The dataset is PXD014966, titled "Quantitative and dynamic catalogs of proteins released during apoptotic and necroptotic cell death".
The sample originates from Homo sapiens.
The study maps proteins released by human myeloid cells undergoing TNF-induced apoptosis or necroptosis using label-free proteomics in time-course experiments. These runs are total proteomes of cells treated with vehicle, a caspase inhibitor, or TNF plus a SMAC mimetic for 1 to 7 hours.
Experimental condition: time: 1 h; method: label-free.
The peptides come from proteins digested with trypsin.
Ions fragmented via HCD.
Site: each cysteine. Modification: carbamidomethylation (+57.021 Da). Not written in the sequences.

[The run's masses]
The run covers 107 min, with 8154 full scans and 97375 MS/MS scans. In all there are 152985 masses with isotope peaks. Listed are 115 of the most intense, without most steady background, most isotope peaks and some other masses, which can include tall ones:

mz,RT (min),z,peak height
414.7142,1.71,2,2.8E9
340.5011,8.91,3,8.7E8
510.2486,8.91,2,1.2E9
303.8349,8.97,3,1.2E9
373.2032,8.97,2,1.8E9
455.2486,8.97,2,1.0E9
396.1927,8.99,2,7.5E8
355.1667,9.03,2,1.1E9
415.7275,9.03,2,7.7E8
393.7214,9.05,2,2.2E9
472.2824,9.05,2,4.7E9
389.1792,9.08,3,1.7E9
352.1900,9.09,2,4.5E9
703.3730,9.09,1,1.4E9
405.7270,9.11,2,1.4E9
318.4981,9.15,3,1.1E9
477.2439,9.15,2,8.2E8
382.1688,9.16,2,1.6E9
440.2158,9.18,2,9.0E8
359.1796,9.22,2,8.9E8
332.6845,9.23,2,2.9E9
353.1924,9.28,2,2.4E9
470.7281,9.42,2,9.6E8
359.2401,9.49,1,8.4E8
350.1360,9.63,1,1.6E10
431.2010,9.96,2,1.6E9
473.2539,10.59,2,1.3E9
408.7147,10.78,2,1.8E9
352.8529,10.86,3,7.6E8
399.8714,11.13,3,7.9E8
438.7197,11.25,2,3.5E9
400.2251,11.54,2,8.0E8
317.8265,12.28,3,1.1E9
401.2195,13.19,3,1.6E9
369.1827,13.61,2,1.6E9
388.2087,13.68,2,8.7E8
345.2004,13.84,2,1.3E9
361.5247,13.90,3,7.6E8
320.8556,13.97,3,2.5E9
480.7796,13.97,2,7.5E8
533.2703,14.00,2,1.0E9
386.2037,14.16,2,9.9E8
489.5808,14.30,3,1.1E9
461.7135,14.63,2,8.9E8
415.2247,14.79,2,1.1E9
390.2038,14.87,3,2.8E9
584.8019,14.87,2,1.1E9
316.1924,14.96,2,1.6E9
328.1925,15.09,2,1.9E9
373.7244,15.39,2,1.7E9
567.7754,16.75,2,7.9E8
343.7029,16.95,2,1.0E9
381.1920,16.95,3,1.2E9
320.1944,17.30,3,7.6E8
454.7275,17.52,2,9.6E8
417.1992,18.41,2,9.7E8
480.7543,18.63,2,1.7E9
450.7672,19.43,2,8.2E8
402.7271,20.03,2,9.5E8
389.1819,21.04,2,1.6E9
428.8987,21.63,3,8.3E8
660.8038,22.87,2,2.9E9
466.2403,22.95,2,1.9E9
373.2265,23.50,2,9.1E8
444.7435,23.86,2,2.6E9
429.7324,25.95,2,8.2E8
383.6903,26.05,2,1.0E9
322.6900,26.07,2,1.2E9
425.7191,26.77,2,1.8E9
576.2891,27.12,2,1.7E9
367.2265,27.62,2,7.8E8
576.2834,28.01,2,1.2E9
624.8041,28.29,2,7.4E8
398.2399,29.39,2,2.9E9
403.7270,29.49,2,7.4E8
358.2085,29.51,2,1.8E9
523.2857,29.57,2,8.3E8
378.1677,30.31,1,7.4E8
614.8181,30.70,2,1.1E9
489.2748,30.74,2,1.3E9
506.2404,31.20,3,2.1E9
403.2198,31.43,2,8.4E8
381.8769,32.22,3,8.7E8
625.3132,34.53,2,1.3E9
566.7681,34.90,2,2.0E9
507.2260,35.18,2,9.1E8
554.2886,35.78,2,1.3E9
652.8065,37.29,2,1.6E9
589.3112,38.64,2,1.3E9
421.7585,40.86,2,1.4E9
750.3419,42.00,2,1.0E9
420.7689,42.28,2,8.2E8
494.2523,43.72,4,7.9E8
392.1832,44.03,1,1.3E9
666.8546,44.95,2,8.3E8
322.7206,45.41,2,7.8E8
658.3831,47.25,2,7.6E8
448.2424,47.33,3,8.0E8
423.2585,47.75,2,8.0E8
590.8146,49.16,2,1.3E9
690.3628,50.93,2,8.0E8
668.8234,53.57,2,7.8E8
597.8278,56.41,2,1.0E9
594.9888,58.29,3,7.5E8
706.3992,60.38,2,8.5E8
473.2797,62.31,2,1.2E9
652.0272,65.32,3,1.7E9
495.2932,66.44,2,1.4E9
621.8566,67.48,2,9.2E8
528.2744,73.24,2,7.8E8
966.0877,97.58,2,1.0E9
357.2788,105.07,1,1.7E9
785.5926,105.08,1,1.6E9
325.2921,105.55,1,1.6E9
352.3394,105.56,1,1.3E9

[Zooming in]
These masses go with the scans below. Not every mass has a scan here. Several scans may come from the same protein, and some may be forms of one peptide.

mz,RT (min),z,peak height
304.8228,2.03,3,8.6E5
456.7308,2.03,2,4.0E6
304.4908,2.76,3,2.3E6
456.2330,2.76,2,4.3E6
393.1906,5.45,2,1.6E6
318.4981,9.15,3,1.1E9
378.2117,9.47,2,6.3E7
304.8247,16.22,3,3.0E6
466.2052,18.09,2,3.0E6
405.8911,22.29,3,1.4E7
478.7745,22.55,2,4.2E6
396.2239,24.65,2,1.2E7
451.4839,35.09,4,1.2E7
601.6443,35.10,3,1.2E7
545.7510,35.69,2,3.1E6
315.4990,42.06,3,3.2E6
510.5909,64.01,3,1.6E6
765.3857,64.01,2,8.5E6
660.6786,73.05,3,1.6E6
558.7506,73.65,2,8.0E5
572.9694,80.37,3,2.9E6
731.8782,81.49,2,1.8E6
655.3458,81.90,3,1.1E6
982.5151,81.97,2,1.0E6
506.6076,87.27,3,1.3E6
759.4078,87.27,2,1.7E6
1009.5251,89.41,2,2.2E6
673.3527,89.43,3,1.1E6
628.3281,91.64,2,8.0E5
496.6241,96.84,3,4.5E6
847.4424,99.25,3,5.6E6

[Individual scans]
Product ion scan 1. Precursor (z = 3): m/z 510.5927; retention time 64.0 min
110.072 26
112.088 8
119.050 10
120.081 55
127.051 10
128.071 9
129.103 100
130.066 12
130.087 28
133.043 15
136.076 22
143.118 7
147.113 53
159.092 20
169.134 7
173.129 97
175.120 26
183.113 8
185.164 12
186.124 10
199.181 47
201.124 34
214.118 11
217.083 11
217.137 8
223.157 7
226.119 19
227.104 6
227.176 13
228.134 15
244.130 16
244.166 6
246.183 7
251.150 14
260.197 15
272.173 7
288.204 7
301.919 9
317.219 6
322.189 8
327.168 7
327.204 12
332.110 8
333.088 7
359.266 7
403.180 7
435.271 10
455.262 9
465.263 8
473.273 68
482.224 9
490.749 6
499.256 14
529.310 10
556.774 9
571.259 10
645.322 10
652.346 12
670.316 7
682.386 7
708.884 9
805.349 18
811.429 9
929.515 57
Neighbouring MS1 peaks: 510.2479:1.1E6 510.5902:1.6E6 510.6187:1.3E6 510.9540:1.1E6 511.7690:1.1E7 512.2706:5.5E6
Best hit: GDINVLLCGDPGTAK, probability 90%
Fragment ions:
129.103,y1-H2O
130.087,y1-NH3
133.043,imm. C(cam)
147.113,y1
201.124,y2-NH3
228.134,y5-H2O++
327.168,int. PGTA
327.204,int. INV
333.088,int. CGD
403.180,y8++
455.262,y5-H2O
473.273,y5
482.224,b5-NH3
499.256,b5
645.322,y7
805.349,y8

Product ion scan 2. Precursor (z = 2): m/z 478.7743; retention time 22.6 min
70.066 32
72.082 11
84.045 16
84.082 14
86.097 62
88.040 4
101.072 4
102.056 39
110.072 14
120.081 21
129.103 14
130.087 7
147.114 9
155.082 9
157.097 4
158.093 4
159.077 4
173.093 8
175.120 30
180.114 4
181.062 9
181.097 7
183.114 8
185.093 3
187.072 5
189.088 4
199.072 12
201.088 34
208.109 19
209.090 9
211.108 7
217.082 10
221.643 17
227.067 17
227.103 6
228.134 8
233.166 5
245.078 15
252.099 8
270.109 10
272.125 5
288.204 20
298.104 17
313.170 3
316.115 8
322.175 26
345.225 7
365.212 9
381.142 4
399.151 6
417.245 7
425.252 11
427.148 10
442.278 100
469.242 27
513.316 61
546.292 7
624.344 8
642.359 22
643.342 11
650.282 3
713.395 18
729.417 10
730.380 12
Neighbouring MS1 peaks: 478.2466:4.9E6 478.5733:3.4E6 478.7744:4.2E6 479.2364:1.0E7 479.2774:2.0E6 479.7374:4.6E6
Best hit: none found
Seems to contain ions of: EDAEAPGIR/2 at m/z 479.24, with y1 175.120, b2 245.078, y2 288.204, b3 316.115, y3 345.225, y4 442.278, y5 513.316, y6 642.359, y7 713.395

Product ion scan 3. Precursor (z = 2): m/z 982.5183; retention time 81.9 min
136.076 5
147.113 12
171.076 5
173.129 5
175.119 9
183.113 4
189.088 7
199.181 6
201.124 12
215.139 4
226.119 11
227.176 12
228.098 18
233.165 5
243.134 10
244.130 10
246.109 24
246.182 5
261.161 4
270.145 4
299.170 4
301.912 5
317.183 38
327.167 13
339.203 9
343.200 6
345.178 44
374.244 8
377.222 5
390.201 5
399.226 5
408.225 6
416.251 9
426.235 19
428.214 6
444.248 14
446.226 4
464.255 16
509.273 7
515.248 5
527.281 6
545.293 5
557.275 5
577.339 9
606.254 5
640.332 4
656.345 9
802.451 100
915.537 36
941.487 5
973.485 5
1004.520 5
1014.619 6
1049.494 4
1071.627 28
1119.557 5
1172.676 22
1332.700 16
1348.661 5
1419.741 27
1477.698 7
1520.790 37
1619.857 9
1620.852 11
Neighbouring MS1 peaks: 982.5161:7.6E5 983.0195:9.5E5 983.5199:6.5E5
Best hit: TSGVVTSCTGVLPQLSMVK, probability 99%
Fragment ions:
147.113,y1
171.076,b2-H2O
173.129,int. VT-CO
183.113,int. VT-H2O
189.088,b2
201.124,int. VT
226.119,int. PQ
228.098,b3-H2O
244.130,int. SGV
246.109,b3
246.182,y2
317.183,a4
327.167,b4-H2O
339.203,int. LPQ
343.200,int. SGVV
345.178,b4
377.222,y3
416.251,a5
426.235,b5-H2O
444.248,b5
464.255,y4
527.281,b6-H2O
545.293,b6
557.275,int. PQLSM
577.339,y5
656.345,int. PQLSMV
802.451,y7
915.537,y8
1049.494,b11
1071.627,y10
1172.676,y11
1332.700,y12
1419.741,y13
1520.790,y14
1619.857,y15
1620.852,y15 iso1

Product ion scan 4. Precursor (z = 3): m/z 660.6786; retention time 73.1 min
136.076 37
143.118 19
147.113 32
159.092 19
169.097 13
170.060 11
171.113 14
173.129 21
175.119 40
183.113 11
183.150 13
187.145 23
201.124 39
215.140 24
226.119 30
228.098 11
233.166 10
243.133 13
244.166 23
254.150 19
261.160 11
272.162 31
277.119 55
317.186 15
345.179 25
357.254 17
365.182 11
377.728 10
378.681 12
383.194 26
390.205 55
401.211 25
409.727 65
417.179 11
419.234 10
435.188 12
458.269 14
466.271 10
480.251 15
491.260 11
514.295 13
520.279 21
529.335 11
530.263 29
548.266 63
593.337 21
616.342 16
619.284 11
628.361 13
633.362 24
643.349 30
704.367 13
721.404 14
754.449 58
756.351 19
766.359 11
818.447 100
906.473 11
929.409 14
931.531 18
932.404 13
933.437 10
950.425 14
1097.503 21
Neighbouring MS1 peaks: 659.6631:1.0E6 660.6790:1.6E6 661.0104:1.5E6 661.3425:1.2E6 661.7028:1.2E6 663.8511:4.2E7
Against scan 3, this peptide measures about 15.99 Da heavier. The peaks in common include scan 3's b4 and y1. Moved by the same mass: that scan's y4 to 480.251, y5 to 593.337, y7 to 818.447, y8 to 931.531.
Best hit: TSGVVTSCTGVLPQLSM(+15.99)VK, probability 90%
Fragment ions:
147.113,y1
228.098,b3-H2O
345.179,b4
377.728,y7-CH4SO++
401.211,y7-NH3++
409.727,y7++
466.271,y8++
480.251,y4
529.335,y5-CH4SO
593.337,y5
704.367,y6-NH3
721.404,y6
754.449,y7-CH4SO
818.447,y7
931.531,y8
932.404,b10-H2O
950.425,b10

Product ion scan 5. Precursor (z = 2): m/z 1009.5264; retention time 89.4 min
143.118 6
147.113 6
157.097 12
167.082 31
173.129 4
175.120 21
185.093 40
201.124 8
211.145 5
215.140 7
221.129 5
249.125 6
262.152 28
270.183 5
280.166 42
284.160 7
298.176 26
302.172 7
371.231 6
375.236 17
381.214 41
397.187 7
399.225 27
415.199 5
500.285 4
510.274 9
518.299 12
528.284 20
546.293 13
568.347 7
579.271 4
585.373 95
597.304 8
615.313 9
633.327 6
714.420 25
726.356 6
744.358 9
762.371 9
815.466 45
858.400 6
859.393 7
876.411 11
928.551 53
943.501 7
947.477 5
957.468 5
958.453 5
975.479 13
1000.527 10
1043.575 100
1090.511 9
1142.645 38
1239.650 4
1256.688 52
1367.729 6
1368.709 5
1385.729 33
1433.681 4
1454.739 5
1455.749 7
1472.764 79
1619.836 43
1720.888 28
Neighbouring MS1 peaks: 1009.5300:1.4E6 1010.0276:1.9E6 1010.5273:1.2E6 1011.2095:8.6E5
Best hit: PSLTFSENVDLTEPIISR, probability 99%
Fragment ions:
157.097,a2
167.082,b2-H2O
173.129,int. SL-CO
175.120,y1
185.093,b2
201.124,int. SL
211.145,int. PI
215.140,int. LT
221.129,int. TF-CO
249.125,int. TF
262.152,y2
270.183,a3
280.166,b3-H2O
284.160,int. SLT-H2O
298.176,b3
302.172,int. SLT
371.231,a4
375.236,y3
381.214,b4-H2O
399.225,b4
518.299,a5
528.284,b5-H2O
546.293,b5
568.347,y5-NH3
585.373,y5
615.313,b6-H2O
633.327,b6
714.420,y6
744.358,b7-H2O
762.371,b7
815.466,y7
858.400,b8-H2O
859.393,b8-NH3
876.411,b8
928.551,y8
957.468,b9-H2O
958.453,b9-NH3
975.479,b9
1000.527,p-H2O++
1043.575,y9
1090.511,b10
1142.645,y10
1239.650,y11-NH3
1256.688,y11
1367.729,y12-H2O
1368.709,y12-NH3
1385.729,y12
1433.681,b13
1454.739,y13-H2O
1455.749,y13-NH3
1472.764,y13
1619.836,y14
1720.888,y15

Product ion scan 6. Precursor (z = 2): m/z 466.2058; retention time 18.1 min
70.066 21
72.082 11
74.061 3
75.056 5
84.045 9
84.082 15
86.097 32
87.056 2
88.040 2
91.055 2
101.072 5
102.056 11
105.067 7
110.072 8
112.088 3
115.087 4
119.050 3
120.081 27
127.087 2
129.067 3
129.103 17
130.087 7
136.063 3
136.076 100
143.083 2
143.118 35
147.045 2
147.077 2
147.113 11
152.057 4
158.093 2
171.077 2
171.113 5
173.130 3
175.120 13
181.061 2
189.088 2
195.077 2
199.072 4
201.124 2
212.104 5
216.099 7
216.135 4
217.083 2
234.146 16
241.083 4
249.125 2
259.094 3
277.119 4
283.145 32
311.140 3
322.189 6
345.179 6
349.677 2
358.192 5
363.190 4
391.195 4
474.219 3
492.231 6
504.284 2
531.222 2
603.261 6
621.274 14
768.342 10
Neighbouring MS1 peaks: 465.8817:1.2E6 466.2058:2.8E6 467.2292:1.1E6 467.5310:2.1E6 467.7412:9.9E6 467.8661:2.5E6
Best hit: YFEEESK, probability 99%
Fragment ions:
84.045,imm. E-H2O
84.082,imm. K-NH3
102.056,imm. E
120.081,imm. F
129.103,y1-H2O
130.087,y1-NH3
136.076,imm. Y
147.113,y1
189.088,int. ES-CO
199.072,int. ES-H2O
216.135,y2-H2O
217.083,int. ES
234.146,y2
241.083,int. EE-H2O
249.125,int. FE-CO
259.094,int. EE
277.119,int. FE
283.145,a2
311.140,b2
345.179,y3-H2O
363.190,y3
474.219,y4-H2O
492.231,y4
603.261,y5-H2O
621.274,y5
768.342,y6

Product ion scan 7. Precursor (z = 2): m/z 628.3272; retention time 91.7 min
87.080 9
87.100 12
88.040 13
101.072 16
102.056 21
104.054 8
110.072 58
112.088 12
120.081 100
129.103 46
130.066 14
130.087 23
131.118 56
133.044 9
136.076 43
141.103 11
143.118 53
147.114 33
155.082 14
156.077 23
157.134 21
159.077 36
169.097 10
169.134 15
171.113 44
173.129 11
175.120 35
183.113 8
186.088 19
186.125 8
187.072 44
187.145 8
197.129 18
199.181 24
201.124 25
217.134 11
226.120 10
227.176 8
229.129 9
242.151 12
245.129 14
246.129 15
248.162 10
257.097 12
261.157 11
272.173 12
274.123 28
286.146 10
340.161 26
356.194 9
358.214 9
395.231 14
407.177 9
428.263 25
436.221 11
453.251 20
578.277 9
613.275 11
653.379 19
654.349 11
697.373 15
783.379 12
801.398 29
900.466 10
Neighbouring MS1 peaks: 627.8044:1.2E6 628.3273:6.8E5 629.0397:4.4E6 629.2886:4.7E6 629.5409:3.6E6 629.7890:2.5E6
Best hit: GLANVFCVFTK, probability 99%
Fragment ions:
120.081,imm. F
129.103,y1-H2O
130.087,y1-NH3
133.044,imm. C(cam)
143.118,a2
147.114,y1
171.113,b2
242.151,b3
248.162,y2
356.194,b4
395.231,y3
407.177,int. VFC
801.398,y6
900.466,y7

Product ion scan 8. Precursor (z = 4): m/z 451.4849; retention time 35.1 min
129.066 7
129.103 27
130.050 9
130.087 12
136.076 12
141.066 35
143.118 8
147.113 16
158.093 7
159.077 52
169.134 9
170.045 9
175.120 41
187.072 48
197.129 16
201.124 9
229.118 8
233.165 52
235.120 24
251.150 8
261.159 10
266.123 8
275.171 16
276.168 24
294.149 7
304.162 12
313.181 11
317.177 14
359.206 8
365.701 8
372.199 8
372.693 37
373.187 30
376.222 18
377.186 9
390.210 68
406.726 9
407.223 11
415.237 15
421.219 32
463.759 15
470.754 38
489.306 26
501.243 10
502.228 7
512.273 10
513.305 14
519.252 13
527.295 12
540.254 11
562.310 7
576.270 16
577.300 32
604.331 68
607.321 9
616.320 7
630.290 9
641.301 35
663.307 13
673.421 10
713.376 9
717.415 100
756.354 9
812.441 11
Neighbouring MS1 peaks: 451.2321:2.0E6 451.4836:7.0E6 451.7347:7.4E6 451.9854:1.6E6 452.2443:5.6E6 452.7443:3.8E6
Best hit: VPHLIDHQISSGENTR, probability 99%
Fragment ions:
158.093,y1-NH3
169.134,a2
175.120,y1
197.129,b2
276.168,y2
372.199,y3-H2O
373.187,y3-NH3
390.210,y3
406.726,b7++
470.754,b8++
501.243,y4-H2O
502.228,y4-NH3
519.252,y4
527.295,b9++
576.270,y5
663.307,y6
713.376,int. PHLIDH
812.441,b7

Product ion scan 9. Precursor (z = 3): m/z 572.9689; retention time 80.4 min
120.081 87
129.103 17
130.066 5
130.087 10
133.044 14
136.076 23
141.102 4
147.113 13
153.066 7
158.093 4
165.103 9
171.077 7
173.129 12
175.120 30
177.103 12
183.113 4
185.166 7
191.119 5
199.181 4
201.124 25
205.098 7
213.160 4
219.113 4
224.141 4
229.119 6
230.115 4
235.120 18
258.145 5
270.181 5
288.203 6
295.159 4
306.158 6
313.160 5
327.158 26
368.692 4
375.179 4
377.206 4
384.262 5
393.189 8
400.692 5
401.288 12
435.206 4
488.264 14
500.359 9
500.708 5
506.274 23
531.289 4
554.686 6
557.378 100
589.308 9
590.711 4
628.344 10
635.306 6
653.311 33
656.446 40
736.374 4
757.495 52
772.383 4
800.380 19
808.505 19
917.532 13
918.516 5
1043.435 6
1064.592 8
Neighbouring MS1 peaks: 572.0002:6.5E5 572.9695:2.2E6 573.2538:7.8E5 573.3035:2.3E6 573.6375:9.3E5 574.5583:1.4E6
Best hit: PHASIM(+15.99)FCTVGVLLR, probability 98%
Fragment ions:
120.081,imm. F
133.044,imm. C(cam)
158.093,y1-NH3
173.129,int. SI-CO
175.120,y1
183.113,int. SI-H2O
185.166,int. VL-CO
201.124,int. SI
213.160,int. VL
235.120,b2
258.145,int. TVG
270.181,int. GVL
288.203,y2
306.158,b3
327.158,b6++
375.179,b4-H2O
384.262,y3-NH3
393.189,b4
400.692,b7++
401.288,y3
488.264,b5-H2O
500.359,y4
506.274,b5
557.378,y5
589.308,b6-CH4SO
635.306,b6-H2O
653.311,b6
656.446,y6
757.495,y7
772.383,a7
800.380,b7
917.532,y8
1043.435,b9-H2O
1064.592,y9

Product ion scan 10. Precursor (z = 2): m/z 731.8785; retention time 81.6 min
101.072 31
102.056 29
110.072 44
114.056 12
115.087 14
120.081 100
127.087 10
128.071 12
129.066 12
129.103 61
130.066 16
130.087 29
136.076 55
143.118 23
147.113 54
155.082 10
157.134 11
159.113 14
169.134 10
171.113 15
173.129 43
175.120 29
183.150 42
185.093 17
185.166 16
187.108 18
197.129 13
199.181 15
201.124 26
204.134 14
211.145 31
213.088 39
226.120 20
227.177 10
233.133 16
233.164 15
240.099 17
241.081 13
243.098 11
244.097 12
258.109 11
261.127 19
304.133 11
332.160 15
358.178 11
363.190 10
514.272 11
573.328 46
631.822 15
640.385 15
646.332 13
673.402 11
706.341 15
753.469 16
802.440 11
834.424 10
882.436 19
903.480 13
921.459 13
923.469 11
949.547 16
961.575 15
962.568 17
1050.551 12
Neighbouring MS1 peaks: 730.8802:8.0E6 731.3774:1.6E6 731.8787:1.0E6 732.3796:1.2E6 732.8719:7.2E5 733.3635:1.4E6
Best hit: SLPDFTELDLQGK, probability 99%
Fragment ions:
101.072,imm. Q
102.056,imm. E
120.081,imm. F
129.103,y1-H2O
130.087,y1-NH3
147.113,y1
173.129,a2
187.108,y2-NH3
201.124,b2
204.134,y2
631.822,y11++
802.440,y7
903.480,y8
1050.551,y9

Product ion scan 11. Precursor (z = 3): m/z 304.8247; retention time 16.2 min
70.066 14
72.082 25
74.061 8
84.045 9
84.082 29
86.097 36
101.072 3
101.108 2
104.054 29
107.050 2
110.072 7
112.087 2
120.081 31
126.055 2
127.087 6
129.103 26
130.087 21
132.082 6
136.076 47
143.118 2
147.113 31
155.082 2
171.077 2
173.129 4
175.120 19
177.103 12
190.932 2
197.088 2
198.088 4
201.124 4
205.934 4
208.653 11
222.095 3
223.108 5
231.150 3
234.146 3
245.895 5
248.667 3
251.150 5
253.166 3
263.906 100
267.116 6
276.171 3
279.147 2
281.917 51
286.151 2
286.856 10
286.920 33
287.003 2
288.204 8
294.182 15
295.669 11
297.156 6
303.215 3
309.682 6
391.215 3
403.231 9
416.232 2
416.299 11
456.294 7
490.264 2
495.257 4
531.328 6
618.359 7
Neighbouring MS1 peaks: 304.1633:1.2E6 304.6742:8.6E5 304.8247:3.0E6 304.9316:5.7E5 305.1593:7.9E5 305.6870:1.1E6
Best hit: MYSDLRK, probability 99%
Fragment ions:
74.061,y1++
84.082,imm. K-NH3
86.097,imm. L/I
101.108,imm. K
104.054,imm. M
112.087,imm. R-NH3
129.103,y1-H2O
130.087,y1-NH3
136.076,imm. Y
147.113,y1
208.653,y3++
267.116,a2
303.215,y2
309.682,y5++
391.215,y6++
416.299,y3
531.328,y4
618.359,y5

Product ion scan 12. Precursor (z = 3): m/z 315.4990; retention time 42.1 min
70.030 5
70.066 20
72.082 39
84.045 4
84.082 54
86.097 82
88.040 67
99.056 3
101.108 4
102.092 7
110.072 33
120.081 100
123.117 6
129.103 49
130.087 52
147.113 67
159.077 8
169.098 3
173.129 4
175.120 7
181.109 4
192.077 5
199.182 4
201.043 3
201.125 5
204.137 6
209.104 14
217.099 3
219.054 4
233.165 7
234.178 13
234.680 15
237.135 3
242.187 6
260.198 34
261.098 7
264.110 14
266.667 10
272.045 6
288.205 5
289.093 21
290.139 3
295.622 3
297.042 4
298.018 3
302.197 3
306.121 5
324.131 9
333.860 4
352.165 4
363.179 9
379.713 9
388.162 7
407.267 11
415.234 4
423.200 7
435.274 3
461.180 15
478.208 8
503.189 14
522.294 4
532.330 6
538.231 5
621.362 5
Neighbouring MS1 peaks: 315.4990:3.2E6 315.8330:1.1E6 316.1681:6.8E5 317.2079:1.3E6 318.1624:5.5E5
Best hit: DAHVDFLK, probability 99%
Fragment ions:
72.082,imm. V
84.082,imm. K-NH3
86.097,imm. L/I
88.040,a1
101.108,imm. K
110.072,imm. H
120.081,imm. F
129.103,y1-H2O
130.087,y1-NH3
147.113,y1
159.077,a2
181.109,int. AH-CO
204.137,y3++
209.104,int. AH
237.135,int. HV
242.187,y2-H2O
260.198,y2
306.121,b3-H2O
324.131,b3
352.165,int. HVD
379.713,y6++
407.267,y3
415.234,y7++
423.200,b4
522.294,y4
538.231,b5
621.362,y5

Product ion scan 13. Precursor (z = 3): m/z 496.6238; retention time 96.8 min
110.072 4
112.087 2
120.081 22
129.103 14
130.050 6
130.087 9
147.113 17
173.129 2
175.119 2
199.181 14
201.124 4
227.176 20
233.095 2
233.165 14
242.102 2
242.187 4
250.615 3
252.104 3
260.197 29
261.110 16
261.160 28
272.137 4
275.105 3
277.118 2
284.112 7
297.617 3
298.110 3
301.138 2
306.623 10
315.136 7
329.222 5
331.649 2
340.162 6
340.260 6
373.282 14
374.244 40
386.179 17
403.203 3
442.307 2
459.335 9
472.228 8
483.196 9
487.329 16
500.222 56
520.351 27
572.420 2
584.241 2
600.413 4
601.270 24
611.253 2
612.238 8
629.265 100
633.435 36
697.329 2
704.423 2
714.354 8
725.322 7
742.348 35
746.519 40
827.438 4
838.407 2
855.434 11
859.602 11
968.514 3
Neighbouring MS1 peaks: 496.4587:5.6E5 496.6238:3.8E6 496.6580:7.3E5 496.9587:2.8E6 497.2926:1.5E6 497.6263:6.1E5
Best hit: RDNNELLLFILK, probability 99%
Fragment ions:
112.087,imm. R-NH3
120.081,imm. F
129.103,y1-H2O
130.087,y1-NH3
147.113,y1
199.181,int. LL-CO
227.176,int. LL
233.165,int. LF-CO
242.102,b4-NH3++
242.187,y2-H2O
250.615,b4++
260.197,y2
261.160,int. LF
272.137,b2
306.623,b5-NH3++
315.136,b5++
340.260,int. LLL
373.282,y3
374.244,int. LLF
386.179,b3
472.228,a4
483.196,b4-NH3
487.329,int. LLLF
500.222,b4
520.351,y4
601.270,a5
611.253,b5-H2O
612.238,b5-NH3
629.265,b5
633.435,y5
714.354,a6
725.322,b6-NH3
742.348,b6
746.519,y6
827.438,a7
838.407,b7-NH3
855.434,b7
859.602,y7
968.514,b8

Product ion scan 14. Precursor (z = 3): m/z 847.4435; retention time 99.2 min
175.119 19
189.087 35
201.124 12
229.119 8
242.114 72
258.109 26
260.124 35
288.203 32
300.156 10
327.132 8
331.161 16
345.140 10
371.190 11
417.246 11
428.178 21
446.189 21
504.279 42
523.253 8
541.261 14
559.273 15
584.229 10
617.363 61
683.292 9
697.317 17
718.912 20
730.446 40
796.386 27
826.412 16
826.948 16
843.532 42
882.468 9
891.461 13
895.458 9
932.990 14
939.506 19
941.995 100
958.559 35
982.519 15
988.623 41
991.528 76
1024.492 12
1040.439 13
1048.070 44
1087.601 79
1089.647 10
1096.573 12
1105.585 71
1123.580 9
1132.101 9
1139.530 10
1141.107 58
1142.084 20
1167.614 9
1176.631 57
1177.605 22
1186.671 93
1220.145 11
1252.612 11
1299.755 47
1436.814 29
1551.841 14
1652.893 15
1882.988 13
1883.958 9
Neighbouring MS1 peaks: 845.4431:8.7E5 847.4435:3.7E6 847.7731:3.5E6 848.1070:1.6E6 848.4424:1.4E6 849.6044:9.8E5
Best hit: TSAADLVTETDHLVEDLIISELR, probability 99%
Fragment ions:
175.119,y1
189.087,b2
201.124,int. VT
229.119,int. DL
242.114,b3-H2O
258.109,int. AAD
260.124,b3
288.203,y2
300.156,int. ADL
331.161,b4
345.140,int. SAAD
417.246,y3
428.178,b5-H2O
446.189,b5
504.279,y4
541.261,b6-H2O
559.273,b6
617.363,y5
718.912,y12++
730.446,y6
826.948,y14++
843.532,y7
882.468,y15-H2O++
891.461,y15++
932.990,y16-H2O++
941.995,y16++
958.559,y8
982.519,y17-H2O++
991.528,y17++
1048.070,y18++
1087.601,y9
1096.573,y19-H2O++
1105.585,y19++
1132.101,y20-H2O++
1141.107,y20++
1167.614,y21-H2O++
1176.631,y21++
1186.671,y10
1220.145,y22++
1299.755,y11
1436.814,y12
1551.841,y13
1652.893,y14
1882.988,y16

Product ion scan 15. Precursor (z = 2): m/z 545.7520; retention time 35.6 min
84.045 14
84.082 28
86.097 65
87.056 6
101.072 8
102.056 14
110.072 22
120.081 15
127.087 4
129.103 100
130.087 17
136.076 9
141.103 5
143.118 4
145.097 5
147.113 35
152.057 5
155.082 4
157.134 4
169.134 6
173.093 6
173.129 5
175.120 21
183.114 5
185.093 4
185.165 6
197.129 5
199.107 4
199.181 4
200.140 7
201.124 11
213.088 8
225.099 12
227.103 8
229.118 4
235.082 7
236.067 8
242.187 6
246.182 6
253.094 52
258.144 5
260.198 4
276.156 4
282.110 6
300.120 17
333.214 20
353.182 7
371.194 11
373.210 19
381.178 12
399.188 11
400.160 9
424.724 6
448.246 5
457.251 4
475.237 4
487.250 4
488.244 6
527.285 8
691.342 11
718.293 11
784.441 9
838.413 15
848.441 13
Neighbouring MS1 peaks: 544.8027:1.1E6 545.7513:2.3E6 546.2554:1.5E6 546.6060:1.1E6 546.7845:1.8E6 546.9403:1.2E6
Best hit: DHFGFNPEK, probability 99%
Fragment ions:
84.045,imm. E-H2O
84.082,imm. K-NH3
87.056,imm. N
102.056,imm. E
110.072,imm. H
120.081,imm. F
129.103,y1-H2O
130.087,y1-NH3
147.113,y1
225.099,a2
235.082,b2-H2O
253.094,b2
258.144,y2-H2O
276.156,y2
373.210,y3
400.160,b3
487.250,y4
488.244,y8++
691.342,y6
718.293,b6
838.413,y7

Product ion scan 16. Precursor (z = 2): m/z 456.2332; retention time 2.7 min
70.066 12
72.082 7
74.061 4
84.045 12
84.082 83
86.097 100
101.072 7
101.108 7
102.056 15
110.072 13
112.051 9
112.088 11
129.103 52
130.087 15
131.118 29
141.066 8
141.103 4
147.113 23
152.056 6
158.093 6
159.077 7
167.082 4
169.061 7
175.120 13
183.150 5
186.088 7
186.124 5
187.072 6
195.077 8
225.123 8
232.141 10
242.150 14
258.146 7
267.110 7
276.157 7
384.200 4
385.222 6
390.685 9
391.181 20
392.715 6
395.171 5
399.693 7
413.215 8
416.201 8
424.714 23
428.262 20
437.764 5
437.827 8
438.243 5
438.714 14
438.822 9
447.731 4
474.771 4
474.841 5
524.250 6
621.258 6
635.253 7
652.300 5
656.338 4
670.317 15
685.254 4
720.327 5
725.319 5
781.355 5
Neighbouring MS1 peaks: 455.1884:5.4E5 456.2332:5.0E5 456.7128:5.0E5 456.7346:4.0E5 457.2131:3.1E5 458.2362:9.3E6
Best hit: LQEQHEK, probability 95%
Fragment ions:
84.045,imm. E-H2O
84.082,imm. K-NH3
86.097,imm. L/I
101.072,imm. Q
101.108,imm. K
102.056,imm. E
110.072,imm. H
129.103,y1-H2O
130.087,y1-NH3
147.113,y1
225.123,b2-NH3
242.150,b2
258.146,y2-H2O
276.157,y2
390.685,y6-H2O++
391.181,y6-NH3++
395.171,int. EQH
399.693,y6++
413.215,y3
524.250,y4-NH3
652.300,y5-H2O
670.317,y5
781.355,y6-NH3

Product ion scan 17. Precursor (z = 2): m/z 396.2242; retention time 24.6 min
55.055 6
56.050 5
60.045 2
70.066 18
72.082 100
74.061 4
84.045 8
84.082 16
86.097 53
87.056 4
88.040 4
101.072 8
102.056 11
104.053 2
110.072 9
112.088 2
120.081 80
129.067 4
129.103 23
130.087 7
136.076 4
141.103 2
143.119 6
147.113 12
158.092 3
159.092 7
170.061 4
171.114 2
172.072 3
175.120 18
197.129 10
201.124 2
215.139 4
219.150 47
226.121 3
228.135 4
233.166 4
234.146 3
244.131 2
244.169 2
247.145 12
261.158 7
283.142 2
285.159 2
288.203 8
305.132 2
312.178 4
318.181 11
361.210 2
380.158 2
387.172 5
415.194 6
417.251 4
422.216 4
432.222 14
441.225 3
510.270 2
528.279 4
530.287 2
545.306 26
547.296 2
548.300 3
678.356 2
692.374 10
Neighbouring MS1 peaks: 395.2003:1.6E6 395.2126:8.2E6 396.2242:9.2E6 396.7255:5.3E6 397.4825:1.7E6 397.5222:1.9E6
Best hit: VFLNGNK, probability 99%
Fragment ions:
72.082,imm. V
84.082,imm. K-NH3
86.097,imm. L/I
87.056,imm. N
120.081,imm. F
129.103,y1-H2O
130.087,y1-NH3
147.113,y1
172.072,int. NG
219.150,a2
228.135,int. LN
244.131,y2-NH3
247.145,b2
261.158,y2
285.159,int. LNG
318.181,y3
415.194,y4-NH3
432.222,y4
528.279,y5-NH3
545.306,y5
692.374,y6

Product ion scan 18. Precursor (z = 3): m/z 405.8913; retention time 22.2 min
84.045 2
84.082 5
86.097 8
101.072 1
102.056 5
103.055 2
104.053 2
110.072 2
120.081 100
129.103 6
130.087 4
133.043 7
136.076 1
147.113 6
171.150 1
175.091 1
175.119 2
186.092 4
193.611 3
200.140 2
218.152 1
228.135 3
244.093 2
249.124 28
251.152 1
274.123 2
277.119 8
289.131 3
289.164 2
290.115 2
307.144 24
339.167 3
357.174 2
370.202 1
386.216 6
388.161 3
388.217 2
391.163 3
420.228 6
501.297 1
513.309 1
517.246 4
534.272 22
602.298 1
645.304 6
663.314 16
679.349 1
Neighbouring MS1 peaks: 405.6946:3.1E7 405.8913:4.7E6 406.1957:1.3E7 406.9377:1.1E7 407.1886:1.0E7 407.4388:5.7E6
Best hit: IHHLLSEPGGR, probability 99%
Fragment ions:
84.045,imm. E-H2O
86.097,imm. L/I
102.056,imm. E
110.072,imm. H
175.119,y1
193.611,y4++
249.124,y5-H2O++
251.152,b2
289.164,y3
370.202,b3-H2O
386.216,y4
388.217,b3
501.297,b4
602.298,y6

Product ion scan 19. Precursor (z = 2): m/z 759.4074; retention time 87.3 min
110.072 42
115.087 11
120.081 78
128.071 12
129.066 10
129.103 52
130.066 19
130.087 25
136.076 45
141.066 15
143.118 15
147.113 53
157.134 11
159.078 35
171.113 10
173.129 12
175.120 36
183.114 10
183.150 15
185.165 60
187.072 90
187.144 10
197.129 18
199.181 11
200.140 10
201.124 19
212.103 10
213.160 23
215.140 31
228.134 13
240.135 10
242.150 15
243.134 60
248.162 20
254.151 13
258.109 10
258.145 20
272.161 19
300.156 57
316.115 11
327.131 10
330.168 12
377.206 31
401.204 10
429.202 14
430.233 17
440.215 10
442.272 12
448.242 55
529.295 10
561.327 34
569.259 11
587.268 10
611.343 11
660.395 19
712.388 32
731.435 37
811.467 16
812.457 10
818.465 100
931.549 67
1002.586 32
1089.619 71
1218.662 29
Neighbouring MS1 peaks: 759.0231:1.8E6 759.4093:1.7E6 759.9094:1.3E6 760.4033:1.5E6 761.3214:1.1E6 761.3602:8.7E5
Best hit: GELESALSAVIATEK, probability 99%
Fragment ions:
129.103,y1-H2O
130.087,y1-NH3
143.118,int. AV-CO
147.113,y1
159.078,a2
171.113,int. AV
173.129,int. LS-CO
183.114,int. LS-H2O
185.165,int. VI-CO
187.072,b2
201.124,int. LS
213.160,int. VI
215.140,int. EL-CO
243.134,int. EL
258.145,y2-H2O
272.161,a3
300.156,b3
330.168,int. LES
377.206,y3
401.204,a4
429.202,b4
430.233,y4-H2O
448.242,y4
561.327,y5
569.259,b6-H2O
587.268,b6
660.395,y6
731.435,y7
818.465,y8
931.549,y9
1002.586,y10
1089.619,y11
1218.662,y12

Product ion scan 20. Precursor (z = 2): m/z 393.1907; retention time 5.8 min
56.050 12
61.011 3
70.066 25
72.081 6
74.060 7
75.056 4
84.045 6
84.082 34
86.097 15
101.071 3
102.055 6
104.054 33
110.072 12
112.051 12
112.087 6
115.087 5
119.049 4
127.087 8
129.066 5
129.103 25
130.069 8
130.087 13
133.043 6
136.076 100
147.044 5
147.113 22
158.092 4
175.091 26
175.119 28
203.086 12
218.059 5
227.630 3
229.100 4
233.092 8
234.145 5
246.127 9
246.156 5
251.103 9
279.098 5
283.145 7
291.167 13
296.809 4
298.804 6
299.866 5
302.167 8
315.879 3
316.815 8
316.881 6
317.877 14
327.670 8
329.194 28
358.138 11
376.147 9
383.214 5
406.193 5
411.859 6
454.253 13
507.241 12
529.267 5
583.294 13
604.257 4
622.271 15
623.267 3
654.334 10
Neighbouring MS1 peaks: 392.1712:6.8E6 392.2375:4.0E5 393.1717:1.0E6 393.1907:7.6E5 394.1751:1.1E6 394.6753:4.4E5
Best hit: MAEAHAR, probability 99%
Fragment ions:
84.045,imm. E-H2O
102.055,imm. E
104.054,imm. M
110.072,imm. H
112.087,imm. R-NH3
158.092,y1-NH3
175.091,a2
175.119,y1
203.086,b2
227.630,y4++
246.156,y2
283.145,y5-H2O++
327.670,y6++
383.214,y3
454.253,y4
583.294,y5
654.334,y6
Apparently also in the isolation window: YDTDGSK/2 at m/z 393.17, with y1 147.113, y2 234.145, b2 279.098, y3 291.167, y4 406.193, y5 507.241, y6 622.271

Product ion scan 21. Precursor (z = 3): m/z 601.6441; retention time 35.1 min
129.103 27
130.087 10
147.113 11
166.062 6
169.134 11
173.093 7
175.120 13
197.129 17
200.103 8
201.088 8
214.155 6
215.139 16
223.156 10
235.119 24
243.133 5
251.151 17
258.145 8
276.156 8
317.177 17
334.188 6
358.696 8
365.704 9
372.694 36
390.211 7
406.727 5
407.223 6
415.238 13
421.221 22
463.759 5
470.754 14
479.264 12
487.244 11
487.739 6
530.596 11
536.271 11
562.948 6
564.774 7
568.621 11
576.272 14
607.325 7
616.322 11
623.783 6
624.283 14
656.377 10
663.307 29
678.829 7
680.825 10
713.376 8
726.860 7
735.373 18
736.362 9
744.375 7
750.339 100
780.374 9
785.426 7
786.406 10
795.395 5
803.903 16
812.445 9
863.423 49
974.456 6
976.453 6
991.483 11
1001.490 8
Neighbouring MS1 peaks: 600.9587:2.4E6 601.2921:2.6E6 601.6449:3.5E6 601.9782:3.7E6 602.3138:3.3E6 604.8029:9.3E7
Same neutral mass as scan 8, in a different charge state and at about the same time. Recurring here: scan 8's b2, b7, b7++, b8++, y1, y3, y5 and y6.
Best hit: VPHLIDHQISSGENTR, probability 99%
Fragment ions:
169.134,a2
175.120,y1
197.129,b2
223.156,int. HL-CO
235.119,int. PH
251.151,int. HL
334.188,b3
390.211,y3
406.727,b7++
470.754,b8++
479.264,int. HLID
487.244,y9-H2O++
536.271,y14+++
564.774,y10++
568.621,y15+++
576.272,y5
663.307,y6
678.829,y12++
713.376,int. PHLIDH
726.860,y13-NH3++
735.373,y13++
750.339,y7
795.395,y14-NH3++
803.903,y14++
812.445,b7
863.423,y8
974.456,y9-NH3
991.483,y9

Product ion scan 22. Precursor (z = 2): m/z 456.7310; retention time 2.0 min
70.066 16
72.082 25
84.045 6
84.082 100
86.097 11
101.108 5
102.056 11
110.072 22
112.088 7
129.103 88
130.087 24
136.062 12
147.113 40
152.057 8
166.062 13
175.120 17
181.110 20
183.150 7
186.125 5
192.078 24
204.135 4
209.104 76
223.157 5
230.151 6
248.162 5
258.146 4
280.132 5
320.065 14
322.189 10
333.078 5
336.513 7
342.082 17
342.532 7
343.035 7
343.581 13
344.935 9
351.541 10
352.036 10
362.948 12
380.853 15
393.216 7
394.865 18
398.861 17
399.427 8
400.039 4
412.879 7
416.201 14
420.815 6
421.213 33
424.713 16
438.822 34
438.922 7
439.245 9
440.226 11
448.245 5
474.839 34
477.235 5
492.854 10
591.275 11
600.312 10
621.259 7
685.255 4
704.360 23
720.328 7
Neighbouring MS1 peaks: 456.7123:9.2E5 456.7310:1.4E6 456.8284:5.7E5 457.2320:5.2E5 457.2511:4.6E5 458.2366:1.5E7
Best hit: AHINNSEK, probability 99%
Fragment ions:
84.045,imm. E-H2O
84.082,imm. K-NH3
86.097,imm. L/I
101.108,imm. K
102.056,imm. E
110.072,imm. H
129.103,y1-H2O
130.087,y1-NH3
147.113,y1
181.110,a2
209.104,b2
258.146,y2-H2O
322.189,b3
421.213,y7++
477.235,y4
591.275,y5
704.360,y6

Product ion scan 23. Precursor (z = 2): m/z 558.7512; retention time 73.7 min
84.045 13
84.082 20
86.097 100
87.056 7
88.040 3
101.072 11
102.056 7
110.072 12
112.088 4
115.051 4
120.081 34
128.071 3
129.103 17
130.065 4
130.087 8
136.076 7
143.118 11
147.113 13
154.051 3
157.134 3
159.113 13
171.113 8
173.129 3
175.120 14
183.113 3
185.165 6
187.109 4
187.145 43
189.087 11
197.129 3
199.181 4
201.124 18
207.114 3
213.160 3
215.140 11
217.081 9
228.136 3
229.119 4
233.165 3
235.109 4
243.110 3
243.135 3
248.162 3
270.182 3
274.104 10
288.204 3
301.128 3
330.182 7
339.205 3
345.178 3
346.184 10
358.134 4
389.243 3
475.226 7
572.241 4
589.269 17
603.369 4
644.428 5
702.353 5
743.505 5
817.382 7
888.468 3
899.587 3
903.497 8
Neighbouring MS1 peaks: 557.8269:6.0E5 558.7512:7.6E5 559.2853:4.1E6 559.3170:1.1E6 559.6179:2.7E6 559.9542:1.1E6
Best hit: none found
Seems to contain ions of: FSLVGIGGQDLNEGNR/3 at m/z 559.28, with y1 175.120, b2 235.109, y3 346.184, y4 475.226, y5 589.269, y6 702.353, y7 817.382

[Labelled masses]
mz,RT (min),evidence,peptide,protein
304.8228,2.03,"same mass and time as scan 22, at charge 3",AHINNSEK,INTS13
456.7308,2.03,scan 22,AHINNSEK,INTS13
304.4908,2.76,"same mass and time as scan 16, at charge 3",LQEQHEK,GOLGA8N (or a close relative)
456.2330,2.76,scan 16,LQEQHEK,GOLGA8N (or a close relative)
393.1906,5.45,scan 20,MAEAHAR,MCM2
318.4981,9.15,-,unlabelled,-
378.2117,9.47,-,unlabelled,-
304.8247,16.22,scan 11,MYSDLRK,MCM2
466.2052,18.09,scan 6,YFEEESK,GOLGA8N (or a close relative)
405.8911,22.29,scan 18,IHHLLSEPGGR,GOLGA8N (or a close relative)
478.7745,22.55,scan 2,unlabelled,-
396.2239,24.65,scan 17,VFLNGNK,TOP2A
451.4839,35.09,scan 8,VPHLIDHQISSGENTR,SCAF8
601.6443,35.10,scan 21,VPHLIDHQISSGENTR,SCAF8
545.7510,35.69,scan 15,DHFGFNPEK,SCAF8
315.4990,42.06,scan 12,DAHVDFLK,INTS13
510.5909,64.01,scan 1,GDINVLLCGDPGTAK,MCM2
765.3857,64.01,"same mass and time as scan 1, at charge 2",GDINVLLCGDPGTAK,MCM2
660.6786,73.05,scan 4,TSGVVTSCTGVLPQLSM(+15.99)VK,MCM2
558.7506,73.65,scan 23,unlabelled,-
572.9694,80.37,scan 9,PHASIM(+15.99)FCTVGVLLR,DHX9
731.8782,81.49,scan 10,SLPDFTELDLQGK,RFX1
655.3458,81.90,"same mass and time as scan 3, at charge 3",TSGVVTSCTGVLPQLSMVK,MCM2
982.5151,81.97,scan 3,TSGVVTSCTGVLPQLSMVK,MCM2
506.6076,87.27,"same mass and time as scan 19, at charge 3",GELESALSAVIATEK,GOLGA8N (or a close relative)
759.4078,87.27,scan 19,GELESALSAVIATEK,GOLGA8N (or a close relative)
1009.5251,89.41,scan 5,PSLTFSENVDLTEPIISR,MCM2
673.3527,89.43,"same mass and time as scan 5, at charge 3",PSLTFSENVDLTEPIISR,MCM2
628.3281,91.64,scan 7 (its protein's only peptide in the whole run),GLANVFCVFTK,TNFAIP2 (rests on one peptide)
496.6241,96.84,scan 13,RDNNELLLFILK,MCM2
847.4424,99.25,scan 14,TSAADLVTETDHLVEDLIISELR,IMPA2

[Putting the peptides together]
- Scans 1, 3, 4, 5, 11, 13 and 20: 6 peptides of DNA replication licensing factor MCM2 (MCM2, P49736). These scans cover residues 308-326, 515-529, 639-656, 746-752, 773-779 and 826-837 of its 904 residues.
- Scans 6, 16, 18 and 19: 4 peptides of Golgin subfamily A member 8N (GOLGA8N, F8WBI6). These scans cover residues 158-164, 178-192, 357-363 and 492-502 of its 632 residues. Each could also come from a close relative.
- Scans 8, 15 and 21: 2 peptides of SR-related and CTD-associated factor 8 (SCAF8, Q9UPN6). These scans cover residues 770-785 and 1083-1091 of its 1271 residues.
- Scans 12 and 22: 2 peptides of Integrator complex subunit 13 (INTS13, Q9NVM9). These scans cover residues 288-295 and 542-549 of its 706 residues.